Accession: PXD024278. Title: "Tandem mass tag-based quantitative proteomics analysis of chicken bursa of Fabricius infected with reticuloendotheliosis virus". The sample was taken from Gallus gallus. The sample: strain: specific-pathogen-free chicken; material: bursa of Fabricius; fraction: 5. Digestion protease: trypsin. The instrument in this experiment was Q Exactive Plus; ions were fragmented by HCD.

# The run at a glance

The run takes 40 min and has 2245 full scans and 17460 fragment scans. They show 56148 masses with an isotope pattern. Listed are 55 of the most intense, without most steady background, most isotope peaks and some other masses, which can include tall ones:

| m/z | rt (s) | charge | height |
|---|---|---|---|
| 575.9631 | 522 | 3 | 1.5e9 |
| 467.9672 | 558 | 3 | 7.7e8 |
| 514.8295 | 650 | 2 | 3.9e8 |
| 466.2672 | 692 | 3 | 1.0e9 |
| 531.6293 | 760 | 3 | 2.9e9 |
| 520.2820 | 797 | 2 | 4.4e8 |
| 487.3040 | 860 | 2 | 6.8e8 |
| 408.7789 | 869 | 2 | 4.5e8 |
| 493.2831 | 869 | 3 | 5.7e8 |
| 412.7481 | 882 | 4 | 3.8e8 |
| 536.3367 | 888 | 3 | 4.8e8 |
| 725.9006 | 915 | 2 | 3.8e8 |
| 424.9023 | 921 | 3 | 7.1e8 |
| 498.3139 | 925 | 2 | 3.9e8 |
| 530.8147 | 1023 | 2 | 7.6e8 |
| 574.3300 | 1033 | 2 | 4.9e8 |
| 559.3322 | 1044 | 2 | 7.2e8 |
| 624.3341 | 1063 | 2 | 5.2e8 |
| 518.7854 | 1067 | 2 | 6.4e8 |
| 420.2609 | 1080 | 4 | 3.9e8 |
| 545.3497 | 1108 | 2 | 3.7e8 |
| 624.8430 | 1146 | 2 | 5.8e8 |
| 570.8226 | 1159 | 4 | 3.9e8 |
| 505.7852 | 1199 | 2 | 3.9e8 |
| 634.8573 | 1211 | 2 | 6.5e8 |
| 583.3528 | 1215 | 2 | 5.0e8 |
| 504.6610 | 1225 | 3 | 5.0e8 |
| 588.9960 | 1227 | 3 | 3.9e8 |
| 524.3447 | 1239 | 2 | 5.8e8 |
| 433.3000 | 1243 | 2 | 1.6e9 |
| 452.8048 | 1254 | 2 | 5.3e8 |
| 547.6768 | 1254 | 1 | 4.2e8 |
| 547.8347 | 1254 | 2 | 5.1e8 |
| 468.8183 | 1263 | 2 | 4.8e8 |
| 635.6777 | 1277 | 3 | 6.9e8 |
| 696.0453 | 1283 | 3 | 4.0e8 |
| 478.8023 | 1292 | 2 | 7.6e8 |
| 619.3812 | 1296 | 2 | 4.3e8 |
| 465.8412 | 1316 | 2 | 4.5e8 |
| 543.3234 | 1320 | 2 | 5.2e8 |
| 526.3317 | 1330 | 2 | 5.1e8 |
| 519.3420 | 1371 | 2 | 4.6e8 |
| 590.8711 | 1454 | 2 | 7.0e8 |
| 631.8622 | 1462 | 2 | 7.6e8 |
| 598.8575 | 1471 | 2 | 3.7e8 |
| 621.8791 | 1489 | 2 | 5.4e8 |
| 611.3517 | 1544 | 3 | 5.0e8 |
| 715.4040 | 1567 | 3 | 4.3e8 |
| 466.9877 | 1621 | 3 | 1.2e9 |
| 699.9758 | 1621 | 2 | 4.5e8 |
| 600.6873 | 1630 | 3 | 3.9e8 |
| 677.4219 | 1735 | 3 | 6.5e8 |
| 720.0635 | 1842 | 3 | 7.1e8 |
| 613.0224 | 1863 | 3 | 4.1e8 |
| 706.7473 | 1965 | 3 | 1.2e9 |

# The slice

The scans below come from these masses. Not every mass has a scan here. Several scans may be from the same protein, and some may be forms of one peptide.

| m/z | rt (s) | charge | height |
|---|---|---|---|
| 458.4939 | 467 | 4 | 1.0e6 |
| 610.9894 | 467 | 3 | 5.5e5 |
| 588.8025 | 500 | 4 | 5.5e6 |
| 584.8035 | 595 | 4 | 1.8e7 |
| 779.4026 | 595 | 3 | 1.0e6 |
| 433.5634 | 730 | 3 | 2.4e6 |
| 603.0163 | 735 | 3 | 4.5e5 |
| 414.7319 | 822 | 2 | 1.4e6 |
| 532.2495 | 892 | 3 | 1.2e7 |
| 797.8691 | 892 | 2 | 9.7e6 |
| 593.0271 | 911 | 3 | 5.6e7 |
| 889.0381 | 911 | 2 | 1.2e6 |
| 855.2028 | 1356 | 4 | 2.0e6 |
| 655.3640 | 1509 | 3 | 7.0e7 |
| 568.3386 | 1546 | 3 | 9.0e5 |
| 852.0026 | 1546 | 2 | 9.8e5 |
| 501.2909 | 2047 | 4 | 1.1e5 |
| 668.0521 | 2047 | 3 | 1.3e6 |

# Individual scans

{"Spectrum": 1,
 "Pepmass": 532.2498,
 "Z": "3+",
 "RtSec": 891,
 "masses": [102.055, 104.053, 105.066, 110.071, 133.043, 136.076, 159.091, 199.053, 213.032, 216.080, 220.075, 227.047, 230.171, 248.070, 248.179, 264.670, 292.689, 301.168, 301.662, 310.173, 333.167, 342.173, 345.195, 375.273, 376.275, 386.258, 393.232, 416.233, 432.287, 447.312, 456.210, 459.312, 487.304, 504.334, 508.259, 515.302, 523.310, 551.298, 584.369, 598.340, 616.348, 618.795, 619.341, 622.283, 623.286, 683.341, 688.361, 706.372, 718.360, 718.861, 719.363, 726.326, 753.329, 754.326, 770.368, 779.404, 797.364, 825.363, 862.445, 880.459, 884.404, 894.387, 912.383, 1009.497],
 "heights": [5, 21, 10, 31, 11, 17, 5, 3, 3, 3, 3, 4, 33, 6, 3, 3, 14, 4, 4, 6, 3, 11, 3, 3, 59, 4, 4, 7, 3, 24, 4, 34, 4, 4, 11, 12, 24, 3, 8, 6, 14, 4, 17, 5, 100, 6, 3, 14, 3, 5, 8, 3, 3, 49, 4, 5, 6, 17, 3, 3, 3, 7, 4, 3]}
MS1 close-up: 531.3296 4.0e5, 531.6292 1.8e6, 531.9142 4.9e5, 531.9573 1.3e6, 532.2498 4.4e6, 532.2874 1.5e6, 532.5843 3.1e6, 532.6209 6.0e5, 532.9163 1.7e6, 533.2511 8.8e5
Putative peptide: [+229.1629]-YDDMASC[+57.0215]M[+15.9949]K[+229.1629]
P(correct): 0.99
Also possible: none close
Fragment annotation: b3 623.286, y1 376.275, b4 754.326, y2-CH4SO 459.312, whole tag 230.171, y2 523.310, imm(M) 104.053, imm(Y) 136.076, b5 825.363, y3-CH4SO 619.341, y4-CH4SO 706.372, b2 508.259, imm(C(cam)) 133.043, y3^2 342.173, b6-H2O 894.387, a5 797.364, internal-SC[+57.0215] 248.070, y3 683.341, y3-CH4SO^2 310.173, y4 770.368, b1 393.232, a4 726.326, internal-SC[+57.0215]-CO 220.075
Further peaks fit a co-eluting peptide: [+229.1629]-DAVTYTEHAK[+229.1629], charge 3, m/z 531.63; its peaks: b2 416.233, y2 447.312, b3 515.302, y3 584.369, b4 616.348, b6 880.459, b7 1009.497

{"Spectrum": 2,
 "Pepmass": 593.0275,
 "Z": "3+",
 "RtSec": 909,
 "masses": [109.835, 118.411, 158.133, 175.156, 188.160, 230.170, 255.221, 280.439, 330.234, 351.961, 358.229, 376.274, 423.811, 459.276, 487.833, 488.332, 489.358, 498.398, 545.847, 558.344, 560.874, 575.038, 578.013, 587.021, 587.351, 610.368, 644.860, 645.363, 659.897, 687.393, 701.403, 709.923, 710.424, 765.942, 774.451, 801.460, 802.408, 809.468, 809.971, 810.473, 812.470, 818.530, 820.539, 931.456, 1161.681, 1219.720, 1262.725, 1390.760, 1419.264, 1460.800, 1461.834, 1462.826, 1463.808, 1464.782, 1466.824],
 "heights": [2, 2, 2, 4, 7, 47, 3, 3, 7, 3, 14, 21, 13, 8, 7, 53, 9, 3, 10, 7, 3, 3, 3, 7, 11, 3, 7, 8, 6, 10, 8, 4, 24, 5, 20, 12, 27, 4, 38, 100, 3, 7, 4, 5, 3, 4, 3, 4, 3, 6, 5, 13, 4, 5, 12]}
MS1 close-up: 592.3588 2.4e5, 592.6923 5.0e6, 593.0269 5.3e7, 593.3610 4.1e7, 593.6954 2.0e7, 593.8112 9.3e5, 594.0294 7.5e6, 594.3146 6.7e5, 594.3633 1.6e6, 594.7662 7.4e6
Putative peptide: [+229.1629]-QTVEDEK[+229.1629]LK[+229.1629]
P(correct): 0.99
Also possible: none close
Fragment annotation: y4^2 488.332, whole tag 230.170, b5 802.408, y8^2 710.424, y1 376.274, b1 358.229, y3^2 423.811, p-NH3^3 587.351, y5^2 545.847, b4 687.393, y2 489.358, b2 459.276, b8^2 701.403, b7^2+i 645.363, p-H2O^3 587.021, b7^2 644.860, a1 330.234, b3 558.344, y7^2 659.897, b6 931.456, y6 1219.720, y6^2 610.368

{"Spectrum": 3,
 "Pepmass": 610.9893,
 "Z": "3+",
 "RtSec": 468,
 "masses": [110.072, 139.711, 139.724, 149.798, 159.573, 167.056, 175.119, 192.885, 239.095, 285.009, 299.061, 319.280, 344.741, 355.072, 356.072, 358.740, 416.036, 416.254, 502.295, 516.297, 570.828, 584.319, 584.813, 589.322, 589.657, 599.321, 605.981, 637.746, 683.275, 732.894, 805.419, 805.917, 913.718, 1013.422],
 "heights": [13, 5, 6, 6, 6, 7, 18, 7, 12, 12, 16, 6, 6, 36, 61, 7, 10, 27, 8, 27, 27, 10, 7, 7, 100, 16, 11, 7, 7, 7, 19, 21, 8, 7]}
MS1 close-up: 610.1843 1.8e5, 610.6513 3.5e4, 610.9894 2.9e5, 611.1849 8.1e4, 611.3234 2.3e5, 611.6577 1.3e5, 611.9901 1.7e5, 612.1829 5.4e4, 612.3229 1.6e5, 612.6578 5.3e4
Putative peptide: [+229.1629]-K[+229.1629]EDAEHM[+15.9949]AAAQR
P(correct): 0.90
Also possible: none close
Fragment annotation: p-CH4SO^3 589.657, b3^2 416.254, y1 175.119, imm(H) 110.072, b2^2 358.740

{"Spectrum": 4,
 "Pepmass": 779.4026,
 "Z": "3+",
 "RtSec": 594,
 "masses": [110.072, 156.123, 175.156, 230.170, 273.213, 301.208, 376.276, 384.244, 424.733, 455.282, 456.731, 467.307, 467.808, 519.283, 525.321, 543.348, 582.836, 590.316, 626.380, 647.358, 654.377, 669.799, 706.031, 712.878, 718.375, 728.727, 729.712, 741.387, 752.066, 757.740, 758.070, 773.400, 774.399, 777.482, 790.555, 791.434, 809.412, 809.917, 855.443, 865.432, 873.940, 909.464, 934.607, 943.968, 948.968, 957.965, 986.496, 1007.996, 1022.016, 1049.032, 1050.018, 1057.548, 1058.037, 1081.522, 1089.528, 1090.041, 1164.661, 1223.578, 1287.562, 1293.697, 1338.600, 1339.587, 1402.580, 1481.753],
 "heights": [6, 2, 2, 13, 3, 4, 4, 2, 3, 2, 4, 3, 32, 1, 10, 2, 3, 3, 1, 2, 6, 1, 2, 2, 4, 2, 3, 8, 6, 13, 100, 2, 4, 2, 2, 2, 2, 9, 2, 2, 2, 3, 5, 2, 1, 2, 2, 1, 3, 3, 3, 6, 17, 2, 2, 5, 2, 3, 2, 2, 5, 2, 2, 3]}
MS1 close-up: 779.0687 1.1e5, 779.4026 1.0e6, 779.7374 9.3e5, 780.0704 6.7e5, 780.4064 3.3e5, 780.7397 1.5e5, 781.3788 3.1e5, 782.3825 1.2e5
Putative peptide: [+229.1629]-AM[+15.9949]AAQHGMEDDGSGK[+229.1629]K[+229.1629]
P(correct): 0.99
Also possible: none close
Fragment annotation: p-CH4SO^3 758.070, y5^2 467.808, whole tag 230.170, y6^2 525.321, y11^2 809.917, y10^2 741.387, b5-CH4SO 654.377, imm(H) 110.072, y5 934.607, b11-CH4SO 1338.600, b7^2 456.731, y1 376.276, b1 301.208, b5 718.375, a1 273.213, y13^2 909.464, y10 1481.753, b4 590.316, y7^2 582.836, b6-CH4SO 791.434, p-H2O^3 773.400, b3-CH4SO 455.282, b11 1402.580, y3 790.555, y9^2 712.878, y12-NH3^2 865.432, y8 1293.697, b10 1287.562, y8^2 647.358, b2-CH4SO 384.244, b6 855.443, y12^2 873.940, y7 1164.661, b3 519.283

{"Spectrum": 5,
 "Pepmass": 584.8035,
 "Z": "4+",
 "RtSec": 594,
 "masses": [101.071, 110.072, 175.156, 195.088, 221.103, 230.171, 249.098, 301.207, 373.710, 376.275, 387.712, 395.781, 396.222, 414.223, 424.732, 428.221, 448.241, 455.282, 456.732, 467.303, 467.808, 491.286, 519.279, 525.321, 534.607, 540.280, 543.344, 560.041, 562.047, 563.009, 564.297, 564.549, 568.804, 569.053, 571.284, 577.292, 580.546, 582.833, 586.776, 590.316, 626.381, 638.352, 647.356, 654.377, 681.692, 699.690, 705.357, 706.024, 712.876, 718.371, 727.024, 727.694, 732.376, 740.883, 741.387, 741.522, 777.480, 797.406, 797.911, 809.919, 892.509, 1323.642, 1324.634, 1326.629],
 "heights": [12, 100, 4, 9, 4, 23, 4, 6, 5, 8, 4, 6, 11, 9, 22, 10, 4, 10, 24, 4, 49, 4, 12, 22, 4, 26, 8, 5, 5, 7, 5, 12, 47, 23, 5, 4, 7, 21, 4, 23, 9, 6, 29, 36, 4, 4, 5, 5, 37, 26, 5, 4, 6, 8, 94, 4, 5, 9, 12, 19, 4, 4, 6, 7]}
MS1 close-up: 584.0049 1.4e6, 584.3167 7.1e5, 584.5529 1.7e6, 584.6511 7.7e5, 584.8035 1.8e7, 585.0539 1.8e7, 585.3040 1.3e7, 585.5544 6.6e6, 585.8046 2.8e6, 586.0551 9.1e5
Same neutral mass as scan 4, at another charge and at about the same time. Shared peaks include that scan's y1, y5^2, y6^2, y7^2, y8^2, y9^2, y10^2 and y11^2.
Putative peptide: [+229.1629]-AM[+15.9949]AAQHGMEDDGSGK[+229.1629]K[+229.1629]
P(correct): 0.99
Also possible: none close
Fragment annotation: imm(H) 110.072, y10^2 741.387, y5^2 467.808, p-CH4SO^4 568.804, y9^2 712.876, b5-CH4SO 654.377, y8^2 647.356, b5 718.371, y11^3 540.280, b7^2 456.732, whole tag 230.171, b4 590.316, p-CH4SO^4+i 569.053, y6^2 525.321, y7^2 582.833, y11^2 809.919, b3 519.279, imm(Q) 101.071, b6^2 428.221, b3-CH4SO 455.282, internal-HG 195.088, y1 376.275, p-NH3^4 580.546, y10-H2O^2 732.376, b1 301.207, y8-H2O^2 638.352, y3^2 395.781, b2 448.241, b9^2 586.776, a3 491.286

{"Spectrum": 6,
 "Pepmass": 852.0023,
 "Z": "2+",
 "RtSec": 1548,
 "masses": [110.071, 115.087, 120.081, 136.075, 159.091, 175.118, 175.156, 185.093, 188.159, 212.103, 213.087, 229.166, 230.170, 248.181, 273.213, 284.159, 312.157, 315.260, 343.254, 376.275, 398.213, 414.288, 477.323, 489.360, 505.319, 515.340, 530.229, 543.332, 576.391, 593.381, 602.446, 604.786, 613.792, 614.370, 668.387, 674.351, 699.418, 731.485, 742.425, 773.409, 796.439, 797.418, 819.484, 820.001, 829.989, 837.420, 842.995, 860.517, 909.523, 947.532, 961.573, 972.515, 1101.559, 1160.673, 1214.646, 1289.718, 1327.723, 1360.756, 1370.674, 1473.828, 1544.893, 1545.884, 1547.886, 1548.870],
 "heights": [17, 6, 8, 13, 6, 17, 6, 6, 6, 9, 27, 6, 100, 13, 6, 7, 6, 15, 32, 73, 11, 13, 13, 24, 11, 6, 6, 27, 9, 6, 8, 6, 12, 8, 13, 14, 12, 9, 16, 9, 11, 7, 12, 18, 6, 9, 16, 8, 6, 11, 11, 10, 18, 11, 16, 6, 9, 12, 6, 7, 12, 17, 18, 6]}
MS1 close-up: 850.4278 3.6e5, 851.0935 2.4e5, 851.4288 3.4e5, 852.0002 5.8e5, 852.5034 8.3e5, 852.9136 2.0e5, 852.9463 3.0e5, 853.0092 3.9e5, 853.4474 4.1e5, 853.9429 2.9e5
Putative peptide: [+229.1629]-LAEAQTEELLK[+229.1629]
P(correct): 0.99
Also possible: none close
Fragment annotation: whole tag 230.170, y1 376.275, b1 343.254, b3 543.332, y2 489.360, b8 1101.559, p-H2O^2 842.995, b9 1214.646, b5 742.425, a1 315.260, b2 414.288, y10 1360.756, y8 1160.673, y6 961.573, b7 972.515, y4 731.485, b10 1327.723, y3 602.446, y5 860.517, b4 614.370, y9 1289.718, a3 515.340

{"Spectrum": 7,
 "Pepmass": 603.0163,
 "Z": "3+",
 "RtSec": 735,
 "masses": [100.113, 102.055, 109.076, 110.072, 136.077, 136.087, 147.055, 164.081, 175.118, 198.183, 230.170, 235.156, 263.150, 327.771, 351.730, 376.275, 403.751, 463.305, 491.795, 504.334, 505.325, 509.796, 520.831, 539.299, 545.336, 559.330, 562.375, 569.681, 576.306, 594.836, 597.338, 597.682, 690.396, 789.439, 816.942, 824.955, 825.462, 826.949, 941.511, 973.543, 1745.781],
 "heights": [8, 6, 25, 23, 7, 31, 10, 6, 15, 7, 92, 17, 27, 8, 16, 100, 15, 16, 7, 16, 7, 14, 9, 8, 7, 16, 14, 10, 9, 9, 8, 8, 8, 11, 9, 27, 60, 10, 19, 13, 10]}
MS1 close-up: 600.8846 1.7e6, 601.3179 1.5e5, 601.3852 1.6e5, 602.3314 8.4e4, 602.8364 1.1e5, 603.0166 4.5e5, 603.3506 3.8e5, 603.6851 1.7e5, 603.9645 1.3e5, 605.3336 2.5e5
Putative peptide: [+229.1629]-C[+57.0215]SK[+229.1629]PSVANEK[+229.1629]
P(correct): 0.85
Also possible: another sequence or form (confidence 0.15)
Fragment annotation: y1 376.275, whole tag 230.170, b6^2 559.330, b5^2 509.796, y7 973.543, b7^2 594.836, p-NH3^3 597.338, y4 690.396, y2 505.325, imm(E) 102.055

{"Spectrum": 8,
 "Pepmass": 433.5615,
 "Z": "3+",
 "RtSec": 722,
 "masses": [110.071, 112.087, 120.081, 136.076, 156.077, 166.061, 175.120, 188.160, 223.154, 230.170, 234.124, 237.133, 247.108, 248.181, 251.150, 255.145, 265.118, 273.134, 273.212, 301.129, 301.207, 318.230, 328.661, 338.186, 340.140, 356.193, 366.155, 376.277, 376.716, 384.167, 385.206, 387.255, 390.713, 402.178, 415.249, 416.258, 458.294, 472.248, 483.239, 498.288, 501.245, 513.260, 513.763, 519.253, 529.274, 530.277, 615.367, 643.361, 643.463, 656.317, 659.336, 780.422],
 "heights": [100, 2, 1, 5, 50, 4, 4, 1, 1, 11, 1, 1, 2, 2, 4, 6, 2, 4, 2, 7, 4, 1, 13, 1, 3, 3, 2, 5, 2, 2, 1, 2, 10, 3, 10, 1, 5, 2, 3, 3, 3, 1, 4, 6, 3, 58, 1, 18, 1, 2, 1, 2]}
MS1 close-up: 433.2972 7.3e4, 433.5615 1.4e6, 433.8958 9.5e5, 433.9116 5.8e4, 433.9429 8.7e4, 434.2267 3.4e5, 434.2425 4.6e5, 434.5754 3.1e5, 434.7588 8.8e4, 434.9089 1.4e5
Putative peptide: [+229.1629]-ANDIHYTVH
P(correct): 0.99
Also possible: none close
Fragment annotation: imm(H) 110.071, b3 530.277, y1 156.077, b4 643.361, y5^2 328.661, whole tag 230.170, b5^2 390.713, b2 415.249, internal-HY 301.129, y4 519.253, y2 255.145, imm(Y) 136.076, b7-H2O^2 513.763, b1 301.207, internal-HY-CO 273.134, internal-IH 251.150, y3 356.193, y4-H2O 501.245, internal-HYT 402.178, y5 656.317, internal-YT 265.118, internal-YT-H2O 247.108, b5 780.422, b6^2 472.248, internal-HYT-H2O 384.167, a1 273.212, a2 387.255, y6^2 385.206, a4 615.367, y3-H2O 338.186, y2-H2O 237.133, internal-IH-CO 223.154

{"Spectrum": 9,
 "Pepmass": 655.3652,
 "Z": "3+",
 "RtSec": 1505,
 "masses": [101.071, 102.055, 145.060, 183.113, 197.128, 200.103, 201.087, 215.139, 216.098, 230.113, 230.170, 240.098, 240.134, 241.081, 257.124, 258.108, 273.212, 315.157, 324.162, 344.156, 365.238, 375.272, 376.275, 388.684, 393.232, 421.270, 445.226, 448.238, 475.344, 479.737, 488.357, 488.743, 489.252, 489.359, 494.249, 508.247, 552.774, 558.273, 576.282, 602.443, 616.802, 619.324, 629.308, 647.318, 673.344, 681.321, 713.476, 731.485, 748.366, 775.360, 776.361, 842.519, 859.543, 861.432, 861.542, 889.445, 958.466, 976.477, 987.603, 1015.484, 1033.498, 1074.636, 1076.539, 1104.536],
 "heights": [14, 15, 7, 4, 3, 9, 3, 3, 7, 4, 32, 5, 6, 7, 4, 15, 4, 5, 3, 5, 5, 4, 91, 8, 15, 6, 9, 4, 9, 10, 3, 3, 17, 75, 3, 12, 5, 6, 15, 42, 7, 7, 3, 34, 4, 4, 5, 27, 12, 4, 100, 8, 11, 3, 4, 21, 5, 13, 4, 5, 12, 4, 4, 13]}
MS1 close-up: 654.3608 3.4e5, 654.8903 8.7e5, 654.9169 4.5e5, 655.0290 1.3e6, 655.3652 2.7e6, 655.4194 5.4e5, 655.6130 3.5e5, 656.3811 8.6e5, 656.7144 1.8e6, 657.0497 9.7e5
Putative peptide: [+229.1629]-GSN[+0.9840]SAELSGAQELLK[+229.1629] as its M+1 isotope
P(correct): 0.90
Also possible: none close
Fragment annotation: b6 776.361, y1 376.275, y2 489.359, y3 602.443, b5 647.318, whole tag 230.170, y4 731.485, b7 889.445, b3 489.252, b4 576.282, internal-QE 258.108, imm(E) 102.055, imm(Q) 101.071, b10 1104.536, b8 976.477, b9 1033.498, a6 748.366, y5 859.543, internal-AQ 200.103, y5-NH3 842.519, a5 619.324, internal-SG 145.060, internal-SGA 216.098, y5-H2O^2 421.270, b4-H2O 558.273, internal-QE-H2O 240.098, y4-H2O 713.476, b9-H2O 1015.484, internal-SGAQ 344.156, b8-H2O 958.466, a10 1076.539, internal-GAQ 257.124, y7 987.603, internal-QE-CO 230.113, y8 1074.636, internal-AE 201.087, b5-H2O 629.308

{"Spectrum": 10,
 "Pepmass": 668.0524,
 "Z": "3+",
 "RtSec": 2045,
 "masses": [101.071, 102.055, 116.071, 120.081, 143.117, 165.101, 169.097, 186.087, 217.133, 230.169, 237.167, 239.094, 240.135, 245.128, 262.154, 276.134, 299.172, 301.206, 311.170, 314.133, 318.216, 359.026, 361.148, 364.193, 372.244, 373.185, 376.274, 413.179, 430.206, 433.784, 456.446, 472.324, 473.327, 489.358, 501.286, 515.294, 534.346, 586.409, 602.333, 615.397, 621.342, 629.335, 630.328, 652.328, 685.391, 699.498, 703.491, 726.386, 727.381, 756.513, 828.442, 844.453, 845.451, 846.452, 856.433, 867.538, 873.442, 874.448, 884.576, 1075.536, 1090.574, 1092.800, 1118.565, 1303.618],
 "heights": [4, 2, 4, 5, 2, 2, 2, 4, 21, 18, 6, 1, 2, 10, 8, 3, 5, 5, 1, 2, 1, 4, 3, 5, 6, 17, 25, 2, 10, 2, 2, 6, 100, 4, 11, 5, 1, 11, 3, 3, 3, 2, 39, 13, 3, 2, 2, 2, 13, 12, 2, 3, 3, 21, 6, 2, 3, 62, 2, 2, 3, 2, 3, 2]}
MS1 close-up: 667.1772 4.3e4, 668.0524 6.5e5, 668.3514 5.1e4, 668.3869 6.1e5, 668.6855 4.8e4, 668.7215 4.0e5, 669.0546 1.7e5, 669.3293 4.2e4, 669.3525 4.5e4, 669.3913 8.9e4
Putative peptide: [+229.1629]-AAEEPFPFQGLLPK[+229.1629]
P(correct): 0.99
Also possible: none close
Fragment annotation: y2 473.327, b6 874.448, b4 630.328, y1 376.274, internal-PF-CO 217.133, a6 846.452, whole tag 230.169, internal-PFQ 373.185, b5 727.381, y5 756.513, y3 586.409, b3 501.286, internal-PF 245.128, internal-PFQG 430.206, b6-H2O 856.433, y2^2 237.167, b2 372.244, imm(F) 120.081, b1 301.206, internal-QGL 299.172, imm(Q) 101.071, internal-QG 186.087, b8 1118.565, internal-FQ 276.134, a4 602.333, a8 1090.574, imm(E) 102.055, y4 699.498, y6 884.576

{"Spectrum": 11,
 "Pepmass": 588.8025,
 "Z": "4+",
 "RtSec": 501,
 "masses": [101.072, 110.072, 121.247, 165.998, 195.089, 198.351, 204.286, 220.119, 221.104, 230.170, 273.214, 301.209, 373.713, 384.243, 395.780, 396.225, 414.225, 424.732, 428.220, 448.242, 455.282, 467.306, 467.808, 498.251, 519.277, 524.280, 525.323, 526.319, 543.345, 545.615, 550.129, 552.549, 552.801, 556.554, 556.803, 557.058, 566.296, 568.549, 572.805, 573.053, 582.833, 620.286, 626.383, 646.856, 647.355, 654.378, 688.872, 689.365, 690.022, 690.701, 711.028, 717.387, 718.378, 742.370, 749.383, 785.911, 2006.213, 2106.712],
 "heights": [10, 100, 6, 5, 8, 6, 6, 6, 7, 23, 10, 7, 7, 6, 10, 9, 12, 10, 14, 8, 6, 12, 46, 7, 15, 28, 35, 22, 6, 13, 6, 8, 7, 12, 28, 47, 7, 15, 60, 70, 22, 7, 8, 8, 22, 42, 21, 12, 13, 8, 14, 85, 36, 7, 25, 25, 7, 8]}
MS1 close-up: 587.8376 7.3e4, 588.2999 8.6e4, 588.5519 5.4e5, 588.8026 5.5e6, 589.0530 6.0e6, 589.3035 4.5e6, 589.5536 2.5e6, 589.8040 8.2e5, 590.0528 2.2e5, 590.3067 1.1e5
Compared with scan 4, the neutral mass is about 15.99 Da heavier. Recurring here: scan 4's b1, b3, b5, y5^2, y6^2, y7^2 and y8^2. Moved by the same mass, divided by the ion's charge: scan 4's y10^2 to 749.383.
Putative peptide: [+229.1629]-AM[+15.9949]AAQHGM[+15.9949]EDDGSGK[+229.1629]K[+229.1629]
P(correct): 0.99
Also possible: none close
Fragment annotation: imm(H) 110.072, y10-CH4SO^2 717.387, p-CH4SO^4+i 573.053, p-CH4SO^4 572.805, y5^2 467.808, b5-CH4SO 654.378, b5 718.378, y6^2 525.323, y10^2 749.383, whole tag 230.170, y8^2 647.355, y7^2 582.833, b4-CH4SO 526.319, b3 519.277, b6^2 428.220, y11^3 545.615, a1 273.214, imm(Q) 101.072, y3^2 395.780, b2 448.242, b1 301.209, b3-CH4SO 455.282, b2-CH4SO 384.243

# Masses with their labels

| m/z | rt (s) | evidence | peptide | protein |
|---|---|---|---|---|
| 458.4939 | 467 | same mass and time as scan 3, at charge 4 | [+229.1629]-K[+229.1629]EDAEHM[+15.9949]AAAQR | ARFGEF2 |
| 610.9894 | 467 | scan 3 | [+229.1629]-K[+229.1629]EDAEHM[+15.9949]AAAQR | ARFGEF2 |
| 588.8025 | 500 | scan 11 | [+229.1629]-AM[+15.9949]AAQHGM[+15.9949]EDDGSGK[+229.1629]K[+229.1629] | GSN |
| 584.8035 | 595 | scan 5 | [+229.1629]-AM[+15.9949]AAQHGMEDDGSGK[+229.1629]K[+229.1629] | GSN |
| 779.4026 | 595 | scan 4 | [+229.1629]-AM[+15.9949]AAQHGMEDDGSGK[+229.1629]K[+229.1629] | GSN |
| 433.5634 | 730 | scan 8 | [+229.1629]-ANDIHYTVH | TPP2 |
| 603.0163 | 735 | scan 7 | [+229.1629]-C[+57.0215]SK[+229.1629]PSVANEK[+229.1629] | ARFGEF2 |
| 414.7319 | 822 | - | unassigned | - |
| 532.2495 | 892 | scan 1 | [+229.1629]-YDDMASC[+57.0215]M[+15.9949]K[+229.1629] | YWHAZ |
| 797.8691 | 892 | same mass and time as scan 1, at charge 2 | [+229.1629]-YDDMASC[+57.0215]M[+15.9949]K[+229.1629] | YWHAZ |
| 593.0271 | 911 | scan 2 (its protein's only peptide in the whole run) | [+229.1629]-QTVEDEK[+229.1629]LK[+229.1629] | Heat shock 70 kDa protein (P08106) (rests on one peptide) |
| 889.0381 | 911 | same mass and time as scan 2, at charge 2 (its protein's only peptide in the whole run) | [+229.1629]-QTVEDEK[+229.1629]LK[+229.1629] | Heat shock 70 kDa protein (P08106) (rests on one peptide) |
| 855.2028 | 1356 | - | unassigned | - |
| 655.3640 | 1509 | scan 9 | [+229.1629]-GSN[+0.9840]SAELSGAQELLK[+229.1629] as its M+1 isotope | GSN |
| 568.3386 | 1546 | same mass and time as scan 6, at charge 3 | [+229.1629]-LAEAQTEELLK[+229.1629] | DIABLO |
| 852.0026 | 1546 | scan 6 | [+229.1629]-LAEAQTEELLK[+229.1629] | DIABLO |
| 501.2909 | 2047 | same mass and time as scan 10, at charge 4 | [+229.1629]-AAEEPFPFQGLLPK[+229.1629] | TPP2 |
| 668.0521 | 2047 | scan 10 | [+229.1629]-AAEEPFPFQGLLPK[+229.1629] | TPP2 |

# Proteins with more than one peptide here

- Scans 3 and 7: 2 peptides of ARF guanine nucleotide exchange factor 2 (ARFGEF2, A0A8V0ZYW9). These scans cover residues 847-856 and 1581-1592 of its 1791 residues.
- Scans 4, 5, 9 and 11: 2 peptides of Gelsolin (GSN, O93510). These scans cover residues 428-443 and 605-619 of its 778 residues.
- Scans 8 and 10: 2 peptides of Tripeptidyl-peptidase 2 (TPP2, A0A1D5P774). These scans cover residues 61-74 and 524-532 of its 1318 residues.